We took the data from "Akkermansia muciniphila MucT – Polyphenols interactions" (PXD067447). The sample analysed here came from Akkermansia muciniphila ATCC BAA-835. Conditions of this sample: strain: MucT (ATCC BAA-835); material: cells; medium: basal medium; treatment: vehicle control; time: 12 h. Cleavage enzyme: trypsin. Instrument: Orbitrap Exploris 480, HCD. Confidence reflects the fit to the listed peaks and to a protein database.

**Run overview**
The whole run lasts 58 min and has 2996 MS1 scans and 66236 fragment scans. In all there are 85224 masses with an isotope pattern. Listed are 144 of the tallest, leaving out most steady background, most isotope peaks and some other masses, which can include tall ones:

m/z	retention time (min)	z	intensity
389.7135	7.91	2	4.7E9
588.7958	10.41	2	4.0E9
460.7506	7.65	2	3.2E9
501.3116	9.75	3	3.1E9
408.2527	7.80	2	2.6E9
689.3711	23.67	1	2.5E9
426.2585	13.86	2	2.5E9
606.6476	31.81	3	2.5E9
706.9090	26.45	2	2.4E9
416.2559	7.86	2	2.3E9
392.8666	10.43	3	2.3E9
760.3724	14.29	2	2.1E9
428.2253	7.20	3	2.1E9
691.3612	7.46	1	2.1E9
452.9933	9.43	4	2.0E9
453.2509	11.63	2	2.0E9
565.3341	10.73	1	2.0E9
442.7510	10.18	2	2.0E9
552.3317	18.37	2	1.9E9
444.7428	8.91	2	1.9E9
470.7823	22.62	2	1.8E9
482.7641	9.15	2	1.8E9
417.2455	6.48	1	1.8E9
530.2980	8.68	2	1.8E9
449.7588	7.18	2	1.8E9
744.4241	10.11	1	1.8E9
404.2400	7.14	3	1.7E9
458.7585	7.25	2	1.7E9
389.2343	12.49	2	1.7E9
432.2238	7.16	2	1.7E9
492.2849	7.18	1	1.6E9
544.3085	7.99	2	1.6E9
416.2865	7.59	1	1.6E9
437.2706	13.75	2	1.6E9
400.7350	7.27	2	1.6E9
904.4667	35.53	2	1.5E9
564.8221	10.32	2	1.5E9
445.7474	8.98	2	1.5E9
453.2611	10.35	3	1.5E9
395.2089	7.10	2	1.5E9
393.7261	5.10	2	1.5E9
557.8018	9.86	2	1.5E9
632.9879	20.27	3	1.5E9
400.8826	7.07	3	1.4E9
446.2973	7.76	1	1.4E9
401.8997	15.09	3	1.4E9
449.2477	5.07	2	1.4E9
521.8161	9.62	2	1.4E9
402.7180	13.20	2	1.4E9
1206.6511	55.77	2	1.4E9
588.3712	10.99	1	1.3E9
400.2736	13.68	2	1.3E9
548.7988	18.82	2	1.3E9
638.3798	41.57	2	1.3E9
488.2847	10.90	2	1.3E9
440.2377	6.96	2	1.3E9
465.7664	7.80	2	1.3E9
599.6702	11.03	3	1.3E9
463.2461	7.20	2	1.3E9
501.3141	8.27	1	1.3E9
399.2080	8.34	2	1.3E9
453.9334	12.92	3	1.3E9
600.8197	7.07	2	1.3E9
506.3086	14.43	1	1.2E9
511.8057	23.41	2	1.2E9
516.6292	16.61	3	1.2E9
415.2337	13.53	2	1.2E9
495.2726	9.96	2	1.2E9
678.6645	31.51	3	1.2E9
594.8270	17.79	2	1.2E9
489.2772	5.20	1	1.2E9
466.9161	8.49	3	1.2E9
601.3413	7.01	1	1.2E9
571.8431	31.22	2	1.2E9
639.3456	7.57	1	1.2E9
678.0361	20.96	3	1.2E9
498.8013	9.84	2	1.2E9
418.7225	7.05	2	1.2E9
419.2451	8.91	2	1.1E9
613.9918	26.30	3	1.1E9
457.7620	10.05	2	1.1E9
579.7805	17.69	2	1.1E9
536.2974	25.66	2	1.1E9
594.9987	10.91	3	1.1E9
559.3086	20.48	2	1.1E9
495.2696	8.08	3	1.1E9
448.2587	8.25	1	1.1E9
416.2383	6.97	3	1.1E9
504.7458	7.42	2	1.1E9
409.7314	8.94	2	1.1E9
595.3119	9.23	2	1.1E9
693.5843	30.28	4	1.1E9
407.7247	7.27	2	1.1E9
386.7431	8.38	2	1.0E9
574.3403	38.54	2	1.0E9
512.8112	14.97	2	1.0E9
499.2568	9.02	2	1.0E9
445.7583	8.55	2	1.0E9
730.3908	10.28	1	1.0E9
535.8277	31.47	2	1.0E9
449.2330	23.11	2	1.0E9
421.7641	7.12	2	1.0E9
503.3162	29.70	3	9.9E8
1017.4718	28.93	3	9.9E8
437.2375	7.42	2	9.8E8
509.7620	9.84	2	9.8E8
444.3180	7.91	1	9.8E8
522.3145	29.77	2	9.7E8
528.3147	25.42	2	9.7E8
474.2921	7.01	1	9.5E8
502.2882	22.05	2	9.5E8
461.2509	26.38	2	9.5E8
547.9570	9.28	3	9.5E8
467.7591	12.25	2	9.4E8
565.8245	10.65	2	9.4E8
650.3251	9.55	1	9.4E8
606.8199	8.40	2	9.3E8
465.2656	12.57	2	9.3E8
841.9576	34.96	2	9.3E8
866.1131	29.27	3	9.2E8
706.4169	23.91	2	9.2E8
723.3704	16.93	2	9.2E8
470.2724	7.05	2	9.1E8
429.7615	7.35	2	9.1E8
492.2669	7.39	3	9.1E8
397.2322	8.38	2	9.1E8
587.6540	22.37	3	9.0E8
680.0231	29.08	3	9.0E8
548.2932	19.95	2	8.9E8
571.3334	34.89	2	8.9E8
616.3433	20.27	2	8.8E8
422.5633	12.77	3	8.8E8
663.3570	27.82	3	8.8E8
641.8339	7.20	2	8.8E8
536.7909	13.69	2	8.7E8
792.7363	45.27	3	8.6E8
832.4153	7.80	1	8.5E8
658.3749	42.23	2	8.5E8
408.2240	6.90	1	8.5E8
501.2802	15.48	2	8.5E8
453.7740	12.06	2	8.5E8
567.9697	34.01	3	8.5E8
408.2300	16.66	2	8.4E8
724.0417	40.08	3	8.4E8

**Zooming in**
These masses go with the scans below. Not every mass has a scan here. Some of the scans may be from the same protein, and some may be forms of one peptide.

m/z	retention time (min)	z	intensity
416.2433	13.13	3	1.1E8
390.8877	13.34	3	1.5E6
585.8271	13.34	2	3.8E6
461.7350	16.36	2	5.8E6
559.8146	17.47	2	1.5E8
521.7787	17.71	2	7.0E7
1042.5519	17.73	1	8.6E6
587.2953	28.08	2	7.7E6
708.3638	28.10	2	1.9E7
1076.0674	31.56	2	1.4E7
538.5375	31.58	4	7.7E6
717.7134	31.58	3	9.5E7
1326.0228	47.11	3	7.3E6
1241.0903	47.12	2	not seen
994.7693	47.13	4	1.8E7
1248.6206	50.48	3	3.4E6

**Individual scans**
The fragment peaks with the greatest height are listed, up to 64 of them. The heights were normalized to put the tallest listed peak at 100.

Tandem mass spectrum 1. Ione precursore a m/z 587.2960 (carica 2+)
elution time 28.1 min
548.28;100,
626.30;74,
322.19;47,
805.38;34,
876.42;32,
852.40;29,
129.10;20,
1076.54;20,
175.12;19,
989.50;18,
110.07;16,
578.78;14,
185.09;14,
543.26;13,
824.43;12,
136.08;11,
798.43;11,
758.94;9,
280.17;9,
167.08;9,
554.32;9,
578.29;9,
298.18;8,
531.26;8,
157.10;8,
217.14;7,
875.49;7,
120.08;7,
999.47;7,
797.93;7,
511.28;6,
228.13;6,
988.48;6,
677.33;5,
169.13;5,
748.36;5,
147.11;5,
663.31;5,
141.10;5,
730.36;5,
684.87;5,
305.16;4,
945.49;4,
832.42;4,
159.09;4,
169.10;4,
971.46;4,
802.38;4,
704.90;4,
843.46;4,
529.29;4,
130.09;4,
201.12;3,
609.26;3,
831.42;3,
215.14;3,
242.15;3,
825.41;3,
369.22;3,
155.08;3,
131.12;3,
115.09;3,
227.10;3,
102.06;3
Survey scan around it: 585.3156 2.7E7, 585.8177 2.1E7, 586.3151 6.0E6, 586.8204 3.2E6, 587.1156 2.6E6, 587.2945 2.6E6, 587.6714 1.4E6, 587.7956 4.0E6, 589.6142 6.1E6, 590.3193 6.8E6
Leading candidate: PSLAGAEPEFR
Estimated probability: 99%
Protein: Glutamine--tRNA ligase (glnS, B2UNE7)
Explained peaks: [(102.06, "Imm-E"), (120.08, "Imm-F"), (157.10, "a2"), (167.08, "b2-H2O"), (175.12, "y1"), (185.09, "b2"), (201.12, "internal SL"), (227.10, "internal EP"), (242.15, "internal LAG"), (280.17, "b3-H2O"), (298.18, "b3"), (305.16, "y2-NH3"), (322.19, "y2"), (369.22, "b4"), (531.26, "y4-NH3"), (548.28, "y4"), (578.29, "prec-H2O 2+"), (677.33, "y5"), (748.36, "y6"), (805.38, "y7"), (876.42, "y8"), (989.50, "y9"), (999.47, "b10"), (1076.54, "y10")]

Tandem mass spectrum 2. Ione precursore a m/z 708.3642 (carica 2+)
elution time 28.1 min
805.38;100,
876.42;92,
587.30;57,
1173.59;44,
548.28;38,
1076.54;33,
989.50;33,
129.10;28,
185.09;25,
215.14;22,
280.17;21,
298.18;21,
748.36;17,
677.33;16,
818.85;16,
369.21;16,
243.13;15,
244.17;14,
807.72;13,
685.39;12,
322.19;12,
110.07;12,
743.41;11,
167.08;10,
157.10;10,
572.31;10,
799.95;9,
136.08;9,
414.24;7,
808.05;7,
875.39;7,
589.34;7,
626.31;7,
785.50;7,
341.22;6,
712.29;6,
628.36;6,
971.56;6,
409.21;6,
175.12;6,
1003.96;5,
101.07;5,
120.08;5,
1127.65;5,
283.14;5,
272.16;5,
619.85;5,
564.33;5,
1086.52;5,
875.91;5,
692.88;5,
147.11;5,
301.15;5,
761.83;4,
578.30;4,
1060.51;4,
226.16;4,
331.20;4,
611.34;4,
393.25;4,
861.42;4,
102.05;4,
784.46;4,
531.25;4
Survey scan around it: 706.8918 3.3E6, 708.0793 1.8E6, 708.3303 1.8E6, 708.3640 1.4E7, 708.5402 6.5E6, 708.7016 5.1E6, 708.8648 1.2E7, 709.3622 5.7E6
Against scan 1, this peptide measures about 242.14 Da heavier. The two peak together, so the shorter may have broken off the longer in the ion source. Recurring here: that scan's y2, y4, y5, y6, y7, y8, y9 and y10. Moved by the same mass: that scan's b4 to 611.34 (b6 here).
Leading candidate: LEPSLAGAEPEFR
Estimated probability: 99%
Protein: Glutamine--tRNA ligase (glnS, B2UNE7)
Explained peaks: [(102.05, "Imm-E"), (120.08, "Imm-F"), (157.10, "internal PS-CO"), (167.08, "internal PS-H2O"), (175.12, "y1"), (185.09, "internal PS"), (215.14, "a2"), (243.13, "b2"), (272.16, "internal SLA"), (280.17, "internal PSL-H2O"), (298.18, "internal PSL"), (322.19, "y2"), (369.21, "internal PSLA"), (409.21, "b4-H2O"), (531.25, "y4-NH3"), (548.28, "y4"), (578.30, "y11-H2O 2+"), (587.30, "y11 2+"), (611.34, "b6"), (677.33, "y5"), (748.36, "y6"), (805.38, "y7"), (876.42, "y8"), (989.50, "y9"), (1076.54, "y10"), (1173.59, "y11")]

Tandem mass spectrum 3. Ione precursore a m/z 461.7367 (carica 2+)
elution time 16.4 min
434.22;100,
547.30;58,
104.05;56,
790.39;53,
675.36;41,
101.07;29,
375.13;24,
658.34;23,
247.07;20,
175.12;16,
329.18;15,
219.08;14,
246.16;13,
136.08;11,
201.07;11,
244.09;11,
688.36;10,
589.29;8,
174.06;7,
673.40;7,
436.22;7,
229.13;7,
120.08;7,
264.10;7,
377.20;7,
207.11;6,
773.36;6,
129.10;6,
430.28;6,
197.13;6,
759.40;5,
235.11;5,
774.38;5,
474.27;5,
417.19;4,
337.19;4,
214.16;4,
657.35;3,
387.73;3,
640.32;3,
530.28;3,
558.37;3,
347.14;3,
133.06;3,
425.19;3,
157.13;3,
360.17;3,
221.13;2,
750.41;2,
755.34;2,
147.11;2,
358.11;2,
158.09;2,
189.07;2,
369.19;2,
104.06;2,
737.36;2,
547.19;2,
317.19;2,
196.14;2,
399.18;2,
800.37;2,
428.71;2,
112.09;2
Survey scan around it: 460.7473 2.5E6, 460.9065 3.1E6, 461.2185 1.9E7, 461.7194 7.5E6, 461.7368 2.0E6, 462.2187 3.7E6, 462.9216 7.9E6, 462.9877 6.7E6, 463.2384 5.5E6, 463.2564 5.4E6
Leading candidate: YAVDGEIR
Estimated probability: 90%
Protein: Glutamine--tRNA ligase (glnS, B2UNE7)
Explained peaks: [(112.09, "Imm-R-NH3"), (136.08, "Imm-Y"), (158.09, "y1-NH3"), (175.12, "y1"), (207.11, "a2"), (235.11, "b2"), (474.27, "y4"), (589.29, "y5"), (688.36, "y6"), (759.40, "y7")]

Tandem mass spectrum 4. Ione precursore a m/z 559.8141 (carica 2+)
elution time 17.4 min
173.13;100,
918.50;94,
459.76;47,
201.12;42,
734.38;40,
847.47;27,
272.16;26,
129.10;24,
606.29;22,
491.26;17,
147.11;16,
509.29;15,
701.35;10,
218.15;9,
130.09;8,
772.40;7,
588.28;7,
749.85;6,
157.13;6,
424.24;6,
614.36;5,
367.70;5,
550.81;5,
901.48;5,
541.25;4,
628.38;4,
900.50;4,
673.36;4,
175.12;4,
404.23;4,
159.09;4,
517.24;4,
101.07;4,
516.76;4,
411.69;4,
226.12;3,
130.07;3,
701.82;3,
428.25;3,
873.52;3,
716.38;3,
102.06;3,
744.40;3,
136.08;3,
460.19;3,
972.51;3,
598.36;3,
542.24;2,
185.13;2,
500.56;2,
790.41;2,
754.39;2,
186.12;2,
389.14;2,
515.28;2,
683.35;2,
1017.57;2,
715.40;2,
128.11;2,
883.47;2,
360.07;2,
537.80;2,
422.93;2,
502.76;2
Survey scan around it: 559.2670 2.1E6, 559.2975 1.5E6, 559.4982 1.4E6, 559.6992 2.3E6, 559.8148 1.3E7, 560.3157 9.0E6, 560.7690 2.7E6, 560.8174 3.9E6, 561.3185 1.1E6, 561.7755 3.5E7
Leading candidate: TVALKDSWAK
Estimated probability: 99%
Protein: Glutamine--tRNA ligase (glnS, B2UNE7)
Explained peaks: [(129.10, "y1-H2O"), (130.09, "y1-NH3"), (147.11, "y1"), (157.13, "internal AL-CO"), (159.09, "Imm-W"), (173.13, "a2"), (185.13, "internal AL"), (201.12, "b2"), (218.15, "y2"), (272.16, "b3"), (367.70, "y6 2+"), (389.14, "internal DSW"), (404.23, "y3"), (424.24, "y7 2+"), (428.25, "internal ALKD"), (459.76, "y8 2+"), (491.26, "y4"), (509.29, "y9 2+"), (517.24, "internal KDSW"), (550.81, "prec-H2O 2+"), (588.28, "y5-H2O"), (606.29, "y5"), (715.40, "b7"), (734.38, "y6"), (847.47, "y7"), (883.47, "b8-H2O"), (900.50, "y8-H2O"), (901.48, "b8"), (918.50, "y8"), (972.51, "b9"), (1017.57, "y9")]

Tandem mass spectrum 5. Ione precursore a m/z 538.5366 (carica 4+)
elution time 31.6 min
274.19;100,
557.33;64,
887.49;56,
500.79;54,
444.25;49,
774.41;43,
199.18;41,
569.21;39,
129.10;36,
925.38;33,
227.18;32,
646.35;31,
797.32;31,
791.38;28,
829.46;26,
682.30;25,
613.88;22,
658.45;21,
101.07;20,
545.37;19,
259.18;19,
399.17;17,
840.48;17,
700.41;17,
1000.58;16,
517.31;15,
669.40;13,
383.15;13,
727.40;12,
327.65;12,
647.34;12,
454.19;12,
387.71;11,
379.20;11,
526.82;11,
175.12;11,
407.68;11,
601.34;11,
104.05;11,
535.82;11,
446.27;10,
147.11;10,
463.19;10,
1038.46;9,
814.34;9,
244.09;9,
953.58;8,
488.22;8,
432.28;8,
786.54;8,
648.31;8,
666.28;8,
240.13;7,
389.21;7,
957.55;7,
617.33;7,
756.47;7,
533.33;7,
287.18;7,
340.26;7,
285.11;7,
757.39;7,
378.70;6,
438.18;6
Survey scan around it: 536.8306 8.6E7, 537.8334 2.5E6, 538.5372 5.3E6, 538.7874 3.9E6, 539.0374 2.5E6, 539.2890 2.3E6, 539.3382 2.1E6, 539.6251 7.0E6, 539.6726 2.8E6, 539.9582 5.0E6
Leading candidate: MNHADLDQLLILQEKDVR
Estimated probability: 99%
Protein: Uncharacterized protein (Amuc_0574, B2UPD4)
Explained peaks: [(101.07, "Imm-Q"), (104.05, "Imm-M"), (175.12, "y1"), (199.18, "internal LL-CO"), (227.18, "internal LL"), (244.09, "internal DQ"), (274.19, "y2"), (285.11, "b5 2+"), (340.26, "internal LLI"), (378.70, "y6-H2O 2+"), (379.20, "y6-NH3 2+"), (383.15, "b3"), (387.71, "y6 2+"), (389.21, "y3"), (399.17, "b7 2+"), (438.18, "internal NHAD"), (444.25, "y7 2+"), (454.19, "b4"), (463.19, "b8 2+"), (500.79, "y8 2+"), (517.31, "y4"), (557.33, "y9 2+"), (569.21, "b5"), (613.88, "y10 2+"), (646.35, "y5"), (669.40, "y11-NH3 2+"), (682.30, "b6"), (757.39, "y6-NH3"), (774.41, "y6"), (797.32, "b7"), (887.49, "y7"), (925.38, "b8"), (1000.58, "y8"), (1038.46, "b9")]

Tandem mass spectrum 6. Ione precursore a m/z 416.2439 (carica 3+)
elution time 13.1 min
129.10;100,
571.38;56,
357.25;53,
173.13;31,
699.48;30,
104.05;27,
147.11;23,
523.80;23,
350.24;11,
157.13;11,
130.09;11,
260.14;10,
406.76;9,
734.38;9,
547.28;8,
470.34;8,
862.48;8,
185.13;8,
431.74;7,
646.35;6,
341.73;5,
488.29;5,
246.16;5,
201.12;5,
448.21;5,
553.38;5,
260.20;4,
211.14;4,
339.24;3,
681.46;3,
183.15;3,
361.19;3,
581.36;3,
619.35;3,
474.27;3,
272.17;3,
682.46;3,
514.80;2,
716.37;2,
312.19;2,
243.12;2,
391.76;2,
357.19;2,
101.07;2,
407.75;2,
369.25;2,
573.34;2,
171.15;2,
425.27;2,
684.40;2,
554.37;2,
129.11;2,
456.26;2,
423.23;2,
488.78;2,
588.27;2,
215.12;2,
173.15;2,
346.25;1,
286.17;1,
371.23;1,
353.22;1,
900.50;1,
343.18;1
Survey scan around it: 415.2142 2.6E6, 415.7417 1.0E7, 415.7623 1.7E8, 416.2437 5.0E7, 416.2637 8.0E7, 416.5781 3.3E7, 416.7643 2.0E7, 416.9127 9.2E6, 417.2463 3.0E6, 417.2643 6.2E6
Compared with scan 4, this peptide measures about 128.10 Da heavier. Recurring here: scan 4's b2 and y1. Shifted by that mass, divided by the ion's charge: that scan's y2 to 346.25 (y3 here), y4 to 619.35 (y5 here), y5 to 734.38 (y6 here), y6 to 862.48 (y7 here), y6 2+ to 431.74 (y7 2+ here).
Leading candidate: TVALKDSWAKK
Estimated probability: 99%
Protein: Glutamine--tRNA ligase (glnS, B2UNE7)
Explained peaks: [(129.10, "y1-H2O"), (130.09, "y1-NH3"), (147.11, "y1"), (173.13, "a2"), (201.12, "b2"), (346.25, "y3"), (423.23, "y7-NH3 2+"), (431.74, "y7 2+"), (488.29, "y8 2+"), (514.80, "y9-H2O 2+"), (523.80, "y9 2+"), (573.34, "y10 2+"), (619.35, "y5"), (716.37, "y6-H2O"), (734.38, "y6"), (862.48, "y7")]
Probable co-eluting peptide: MKTLPLK/2 at m/z 415.76, with b2 260.14, y2 260.20, y3 357.25, b3 361.19, b4 474.27, y5 571.38, y6 699.48

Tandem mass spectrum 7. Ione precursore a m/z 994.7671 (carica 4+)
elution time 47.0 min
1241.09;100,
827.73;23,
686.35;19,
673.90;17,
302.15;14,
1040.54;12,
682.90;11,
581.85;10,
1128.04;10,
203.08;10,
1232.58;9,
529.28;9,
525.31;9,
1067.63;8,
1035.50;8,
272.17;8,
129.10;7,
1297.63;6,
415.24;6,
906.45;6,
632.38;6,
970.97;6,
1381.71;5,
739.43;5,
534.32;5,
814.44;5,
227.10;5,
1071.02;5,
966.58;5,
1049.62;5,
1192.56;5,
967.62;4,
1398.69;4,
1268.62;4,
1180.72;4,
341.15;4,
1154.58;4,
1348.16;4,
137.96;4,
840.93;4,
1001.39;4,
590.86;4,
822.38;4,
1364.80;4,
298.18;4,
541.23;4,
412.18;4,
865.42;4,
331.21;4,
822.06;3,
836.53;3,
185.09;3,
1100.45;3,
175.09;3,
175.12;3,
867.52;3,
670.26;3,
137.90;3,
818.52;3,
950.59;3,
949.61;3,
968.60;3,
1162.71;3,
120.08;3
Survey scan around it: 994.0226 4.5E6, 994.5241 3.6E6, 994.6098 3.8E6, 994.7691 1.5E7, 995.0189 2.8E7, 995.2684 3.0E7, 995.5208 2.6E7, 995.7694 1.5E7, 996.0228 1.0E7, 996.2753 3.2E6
Leading candidate: MAVLNPLKVTITTLPENAEEMAEVLNNPEKPEEGVR
Estimated probability: 99%
Protein: Glutamine--tRNA ligase (glnS, B2UNE7)
Explained peaks: [(175.09, "a2"), (175.12, "y1"), (203.08, "b2"), (227.10, "internal PE"), (302.15, "b3"), (331.21, "y3"), (341.15, "internal PEN"), (412.18, "internal PENA"), (415.24, "b4"), (525.31, "b10-H2O 2+"), (529.28, "b5"), (534.32, "b10 2+"), (541.23, "internal PENAE"), (581.85, "b11-H2O 2+"), (590.86, "b11 2+"), (632.38, "b12-H2O 2+"), (682.90, "b13-H2O 2+"), (686.35, "y6"), (739.43, "b7"), (814.44, "y7"), (827.73, "y22 3+"), (840.93, "y15 2+"), (865.42, "y23 3+"), (867.52, "b8"), (906.45, "y16 2+"), (966.58, "b9"), (970.97, "y17 2+"), (1035.50, "y18 2+"), (1040.54, "y9"), (1049.62, "b10-H2O"), (1067.63, "b10"), (1071.02, "y19 2+"), (1128.04, "y20 2+"), (1154.58, "y10"), (1162.71, "b11-H2O"), (1180.72, "b11"), (1192.56, "y21 2+"), (1232.58, "y22-NH3 2+"), (1241.09, "y22 2+"), (1268.62, "y11"), (1297.63, "y23 2+"), (1348.16, "y24 2+"), (1364.80, "b13-H2O"), (1381.71, "y12"), (1398.69, "y25 2+")]

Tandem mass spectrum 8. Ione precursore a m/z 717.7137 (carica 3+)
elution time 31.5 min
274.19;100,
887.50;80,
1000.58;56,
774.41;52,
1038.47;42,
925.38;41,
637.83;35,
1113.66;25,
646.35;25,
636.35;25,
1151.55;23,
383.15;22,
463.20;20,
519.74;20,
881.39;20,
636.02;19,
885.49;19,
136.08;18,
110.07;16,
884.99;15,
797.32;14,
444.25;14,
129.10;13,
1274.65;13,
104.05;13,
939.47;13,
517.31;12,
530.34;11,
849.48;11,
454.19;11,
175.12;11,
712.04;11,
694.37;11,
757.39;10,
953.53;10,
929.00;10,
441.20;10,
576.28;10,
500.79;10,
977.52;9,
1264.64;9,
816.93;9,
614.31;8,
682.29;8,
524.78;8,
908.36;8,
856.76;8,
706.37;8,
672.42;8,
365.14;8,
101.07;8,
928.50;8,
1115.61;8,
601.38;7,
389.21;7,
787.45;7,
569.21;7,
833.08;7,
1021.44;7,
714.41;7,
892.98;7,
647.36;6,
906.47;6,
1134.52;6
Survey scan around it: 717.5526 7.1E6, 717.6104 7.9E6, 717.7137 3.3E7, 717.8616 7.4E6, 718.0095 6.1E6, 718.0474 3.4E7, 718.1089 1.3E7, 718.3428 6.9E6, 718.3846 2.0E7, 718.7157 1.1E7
Same neutral mass as scan 5, at another charge and at about the same time. The peaks in common include that scan's y3, y4, y5, y6, y7, y7 2+, y8 and y8 2+.
Leading candidate: MNHADLDQLLILQEKDVR
Estimated probability: 99%
Protein: Uncharacterized protein (Amuc_0574, B2UPD4)
Explained peaks: [(101.07, "Imm-Q"), (104.05, "Imm-M"), (110.07, "Imm-H"), (175.12, "y1"), (274.19, "y2"), (365.14, "b3-H2O"), (383.15, "b3"), (389.21, "y3"), (444.25, "y7 2+"), (454.19, "b4"), (463.20, "b8 2+"), (500.79, "y8 2+"), (517.31, "y4"), (519.74, "b9 2+"), (569.21, "b5"), (576.28, "b10 2+"), (636.02, "y16 3+"), (636.35, "y16 3+ 13C"), (646.35, "y5"), (682.29, "b6"), (712.04, "prec-NH3 3+"), (757.39, "y6-NH3"), (774.41, "y6"), (797.32, "b7"), (849.48, "y14 2+"), (884.99, "y15 2+"), (885.49, "y15 2+ 13C"), (887.50, "y7"), (908.36, "b8-NH3"), (925.38, "b8"), (939.47, "b16 2+"), (953.53, "y16 2+"), (1000.58, "y8"), (1021.44, "b9-NH3"), (1038.47, "b9"), (1113.66, "y9"), (1134.52, "b10-NH3"), (1151.55, "b10"), (1264.64, "b11")]

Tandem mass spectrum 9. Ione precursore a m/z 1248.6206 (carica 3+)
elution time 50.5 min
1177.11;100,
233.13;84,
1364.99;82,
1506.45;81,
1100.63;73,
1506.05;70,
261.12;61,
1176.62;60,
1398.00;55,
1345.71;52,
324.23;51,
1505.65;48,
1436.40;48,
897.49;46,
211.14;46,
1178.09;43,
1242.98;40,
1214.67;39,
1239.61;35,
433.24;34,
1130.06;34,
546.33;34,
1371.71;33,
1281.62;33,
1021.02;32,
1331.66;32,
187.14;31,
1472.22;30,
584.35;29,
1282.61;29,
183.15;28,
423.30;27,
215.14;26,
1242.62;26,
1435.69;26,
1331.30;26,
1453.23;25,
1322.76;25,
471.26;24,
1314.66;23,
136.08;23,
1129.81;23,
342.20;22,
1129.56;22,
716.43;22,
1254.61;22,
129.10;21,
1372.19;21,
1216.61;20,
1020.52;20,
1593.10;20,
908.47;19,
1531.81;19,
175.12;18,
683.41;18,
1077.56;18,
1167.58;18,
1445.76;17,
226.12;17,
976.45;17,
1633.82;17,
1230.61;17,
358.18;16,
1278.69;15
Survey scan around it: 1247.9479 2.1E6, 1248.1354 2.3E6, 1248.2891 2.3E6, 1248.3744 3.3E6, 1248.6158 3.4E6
Leading candidate: IYDRLFTEENPDAAEEGFLSVMNPSSLAVITNAK with an M+2 precursor
Estimated probability: 85%
Protein: Glutamine--tRNA ligase (glnS, B2UNE7)
Explained peaks: [(129.10, "y1-H2O"), (136.08, "Imm-Y"), (433.24, "y4"), (546.33, "y5"), (716.43, "y7"), (1020.52, "b8-H2O"), (1100.63, "y11"), (1167.58, "b9"), (1214.67, "y12"), (1281.62, "b10"), (1345.71, "y13"), (1531.81, "y15")]

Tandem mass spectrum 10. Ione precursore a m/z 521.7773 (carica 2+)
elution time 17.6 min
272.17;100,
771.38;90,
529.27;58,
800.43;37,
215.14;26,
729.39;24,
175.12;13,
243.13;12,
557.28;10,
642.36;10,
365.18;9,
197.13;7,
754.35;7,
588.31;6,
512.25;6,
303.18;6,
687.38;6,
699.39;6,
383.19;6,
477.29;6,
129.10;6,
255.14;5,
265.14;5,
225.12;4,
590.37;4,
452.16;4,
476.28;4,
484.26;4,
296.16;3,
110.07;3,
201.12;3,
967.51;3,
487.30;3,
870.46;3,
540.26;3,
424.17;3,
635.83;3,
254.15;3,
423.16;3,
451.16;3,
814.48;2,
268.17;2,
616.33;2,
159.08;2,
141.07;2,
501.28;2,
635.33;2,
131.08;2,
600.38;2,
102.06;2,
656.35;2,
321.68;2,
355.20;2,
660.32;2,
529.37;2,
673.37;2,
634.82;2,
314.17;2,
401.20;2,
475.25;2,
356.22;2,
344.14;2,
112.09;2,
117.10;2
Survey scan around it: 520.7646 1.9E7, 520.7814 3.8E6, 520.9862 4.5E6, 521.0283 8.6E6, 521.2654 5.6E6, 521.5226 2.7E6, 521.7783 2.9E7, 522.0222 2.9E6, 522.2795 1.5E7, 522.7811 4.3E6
Leading candidate: ELASLPEQR
Estimated probability: 90%
Protein: Uncharacterized protein (Amuc_0574, B2UPD4)
Explained peaks: [(102.06, "a1"), (112.09, "Imm-R-NH3"), (175.12, "y1"), (215.14, "a2"), (225.12, "b2-H2O"), (243.13, "b2"), (265.14, "y4 2+"), (296.16, "b3-H2O"), (303.18, "y2"), (314.17, "b3"), (321.68, "y5 2+"), (383.19, "b4-H2O"), (401.20, "b4"), (512.25, "y4-NH3"), (529.27, "y4"), (642.36, "y5"), (729.39, "y6"), (800.43, "y7")]

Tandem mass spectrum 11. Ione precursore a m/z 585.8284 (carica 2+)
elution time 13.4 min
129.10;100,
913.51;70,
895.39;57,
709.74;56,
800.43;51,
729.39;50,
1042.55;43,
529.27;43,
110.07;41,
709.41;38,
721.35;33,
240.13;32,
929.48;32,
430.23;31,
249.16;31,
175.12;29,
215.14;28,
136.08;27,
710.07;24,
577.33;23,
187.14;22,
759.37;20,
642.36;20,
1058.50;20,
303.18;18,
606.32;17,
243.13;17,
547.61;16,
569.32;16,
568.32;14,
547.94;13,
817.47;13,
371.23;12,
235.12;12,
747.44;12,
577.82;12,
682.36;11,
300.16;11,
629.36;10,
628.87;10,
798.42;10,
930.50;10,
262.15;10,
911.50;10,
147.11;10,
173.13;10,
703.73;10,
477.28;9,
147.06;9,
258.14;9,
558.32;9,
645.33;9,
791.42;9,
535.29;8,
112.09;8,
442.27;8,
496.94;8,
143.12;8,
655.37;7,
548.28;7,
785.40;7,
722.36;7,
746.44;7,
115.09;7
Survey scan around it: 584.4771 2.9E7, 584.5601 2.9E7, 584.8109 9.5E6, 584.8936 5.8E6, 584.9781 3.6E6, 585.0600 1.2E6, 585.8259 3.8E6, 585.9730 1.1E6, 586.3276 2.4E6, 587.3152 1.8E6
Against scan 10, this peptide measures about 128.10 Da heavier. Shared peaks include scan 10's y1, y2, y4, y5, y6 and y7. Shifted by that mass: scan 10's b2 to 371.23 (b3 here), b3 to 442.27 (b4 here).
Leading candidate: KELASLPEQR
Estimated probability: 99%
Protein: Uncharacterized protein (Amuc_0574, B2UPD4)
Explained peaks: [(112.09, "Imm-R-NH3"), (175.12, "y1"), (240.13, "b2-H2O"), (258.14, "b2"), (303.18, "y2"), (371.23, "b3"), (442.27, "b4"), (529.27, "y4"), (642.36, "y5"), (729.39, "y6"), (800.43, "y7"), (913.51, "y8"), (1042.55, "y9")]

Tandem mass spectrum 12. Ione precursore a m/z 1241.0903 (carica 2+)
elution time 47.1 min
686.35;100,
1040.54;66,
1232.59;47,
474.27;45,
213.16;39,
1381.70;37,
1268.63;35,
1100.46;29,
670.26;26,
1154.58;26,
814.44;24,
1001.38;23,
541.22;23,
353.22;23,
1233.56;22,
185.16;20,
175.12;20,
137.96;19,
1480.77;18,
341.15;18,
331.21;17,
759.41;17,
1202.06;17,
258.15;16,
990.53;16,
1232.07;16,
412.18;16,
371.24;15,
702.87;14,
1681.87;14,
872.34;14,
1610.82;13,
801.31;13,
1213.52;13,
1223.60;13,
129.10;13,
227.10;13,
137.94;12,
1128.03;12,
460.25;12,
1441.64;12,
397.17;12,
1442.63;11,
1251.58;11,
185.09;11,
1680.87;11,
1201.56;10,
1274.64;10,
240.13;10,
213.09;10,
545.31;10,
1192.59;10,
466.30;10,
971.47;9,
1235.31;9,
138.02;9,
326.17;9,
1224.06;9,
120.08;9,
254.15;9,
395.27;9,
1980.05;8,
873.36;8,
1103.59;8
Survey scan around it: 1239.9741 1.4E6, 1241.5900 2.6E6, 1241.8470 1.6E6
Relative to scan 7, this peptide measures about 1494.87 Da lighter. Recurring here: scan 7's y3, y6, y7, y9, y10, y11, y12 and y20 2+.
Leading candidate: PENAEEMAEVLNNPEKPEEGVR
Estimated probability: 99%
Protein: Glutamine--tRNA ligase (glnS, B2UNE7)
Explained peaks: [(175.12, "y1"), (185.16, "internal VL-CO"), (213.16, "internal VL"), (227.10, "b2"), (240.13, "internal EK-H2O"), (258.15, "internal EK"), (331.21, "y3"), (341.15, "b3"), (412.18, "b4"), (460.25, "y4"), (541.22, "b5"), (670.26, "b6"), (686.35, "y6"), (801.31, "b7"), (814.44, "y7"), (872.34, "b8"), (1001.38, "b9"), (1040.54, "y9"), (1100.46, "b10"), (1128.03, "y20 2+"), (1154.58, "y10"), (1232.07, "prec-H2O 2+"), (1251.58, "y11-NH3"), (1268.63, "y11"), (1381.70, "y12"), (1441.64, "b13"), (1480.77, "y13"), (1680.87, "y15"), (1681.87, "y15 13C")]

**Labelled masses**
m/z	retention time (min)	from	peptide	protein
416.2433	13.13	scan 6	TVALKDSWAKK	glnS
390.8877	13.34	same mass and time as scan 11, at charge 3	KELASLPEQR	Uncharacterized protein (B2UPD4)
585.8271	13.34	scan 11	KELASLPEQR	Uncharacterized protein (B2UPD4)
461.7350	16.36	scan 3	YAVDGEIR	glnS
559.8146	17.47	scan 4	TVALKDSWAK	glnS
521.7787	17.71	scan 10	ELASLPEQR	Uncharacterized protein (B2UPD4)
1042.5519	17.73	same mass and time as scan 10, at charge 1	ELASLPEQR	Uncharacterized protein (B2UPD4)
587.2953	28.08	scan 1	PSLAGAEPEFR	glnS
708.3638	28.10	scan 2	LEPSLAGAEPEFR	glnS
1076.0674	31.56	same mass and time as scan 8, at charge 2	MNHADLDQLLILQEKDVR	Uncharacterized protein (B2UPD4)
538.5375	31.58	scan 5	MNHADLDQLLILQEKDVR	Uncharacterized protein (B2UPD4)
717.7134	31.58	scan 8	MNHADLDQLLILQEKDVR	Uncharacterized protein (B2UPD4)
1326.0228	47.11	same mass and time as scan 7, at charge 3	MAVLNPLKVTITTLPENAEEMAEVLNNPEKPEEGVR	glnS
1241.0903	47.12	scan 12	PENAEEMAEVLNNPEKPEEGVR	glnS
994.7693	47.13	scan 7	MAVLNPLKVTITTLPENAEEMAEVLNNPEKPEEGVR	glnS
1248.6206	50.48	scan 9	IYDRLFTEENPDAAEEGFLSVMNPSSLAVITNAK with an M+2 precursor	glnS

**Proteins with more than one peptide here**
- Scans 1, 2, 3, 4, 6, 7, 9 and 12: 8 peptides of Glutamine--tRNA ligase (glnS, B2UNE7). These scans cover residues 345-380, 466-520 and 547-557 of its 559 residues.
- Scans 5, 8, 10 and 11: 3 peptides of Uncharacterized protein (Amuc_0574, B2UPD4). These scans cover residues 7-24 and 30-39 of its 239 residues.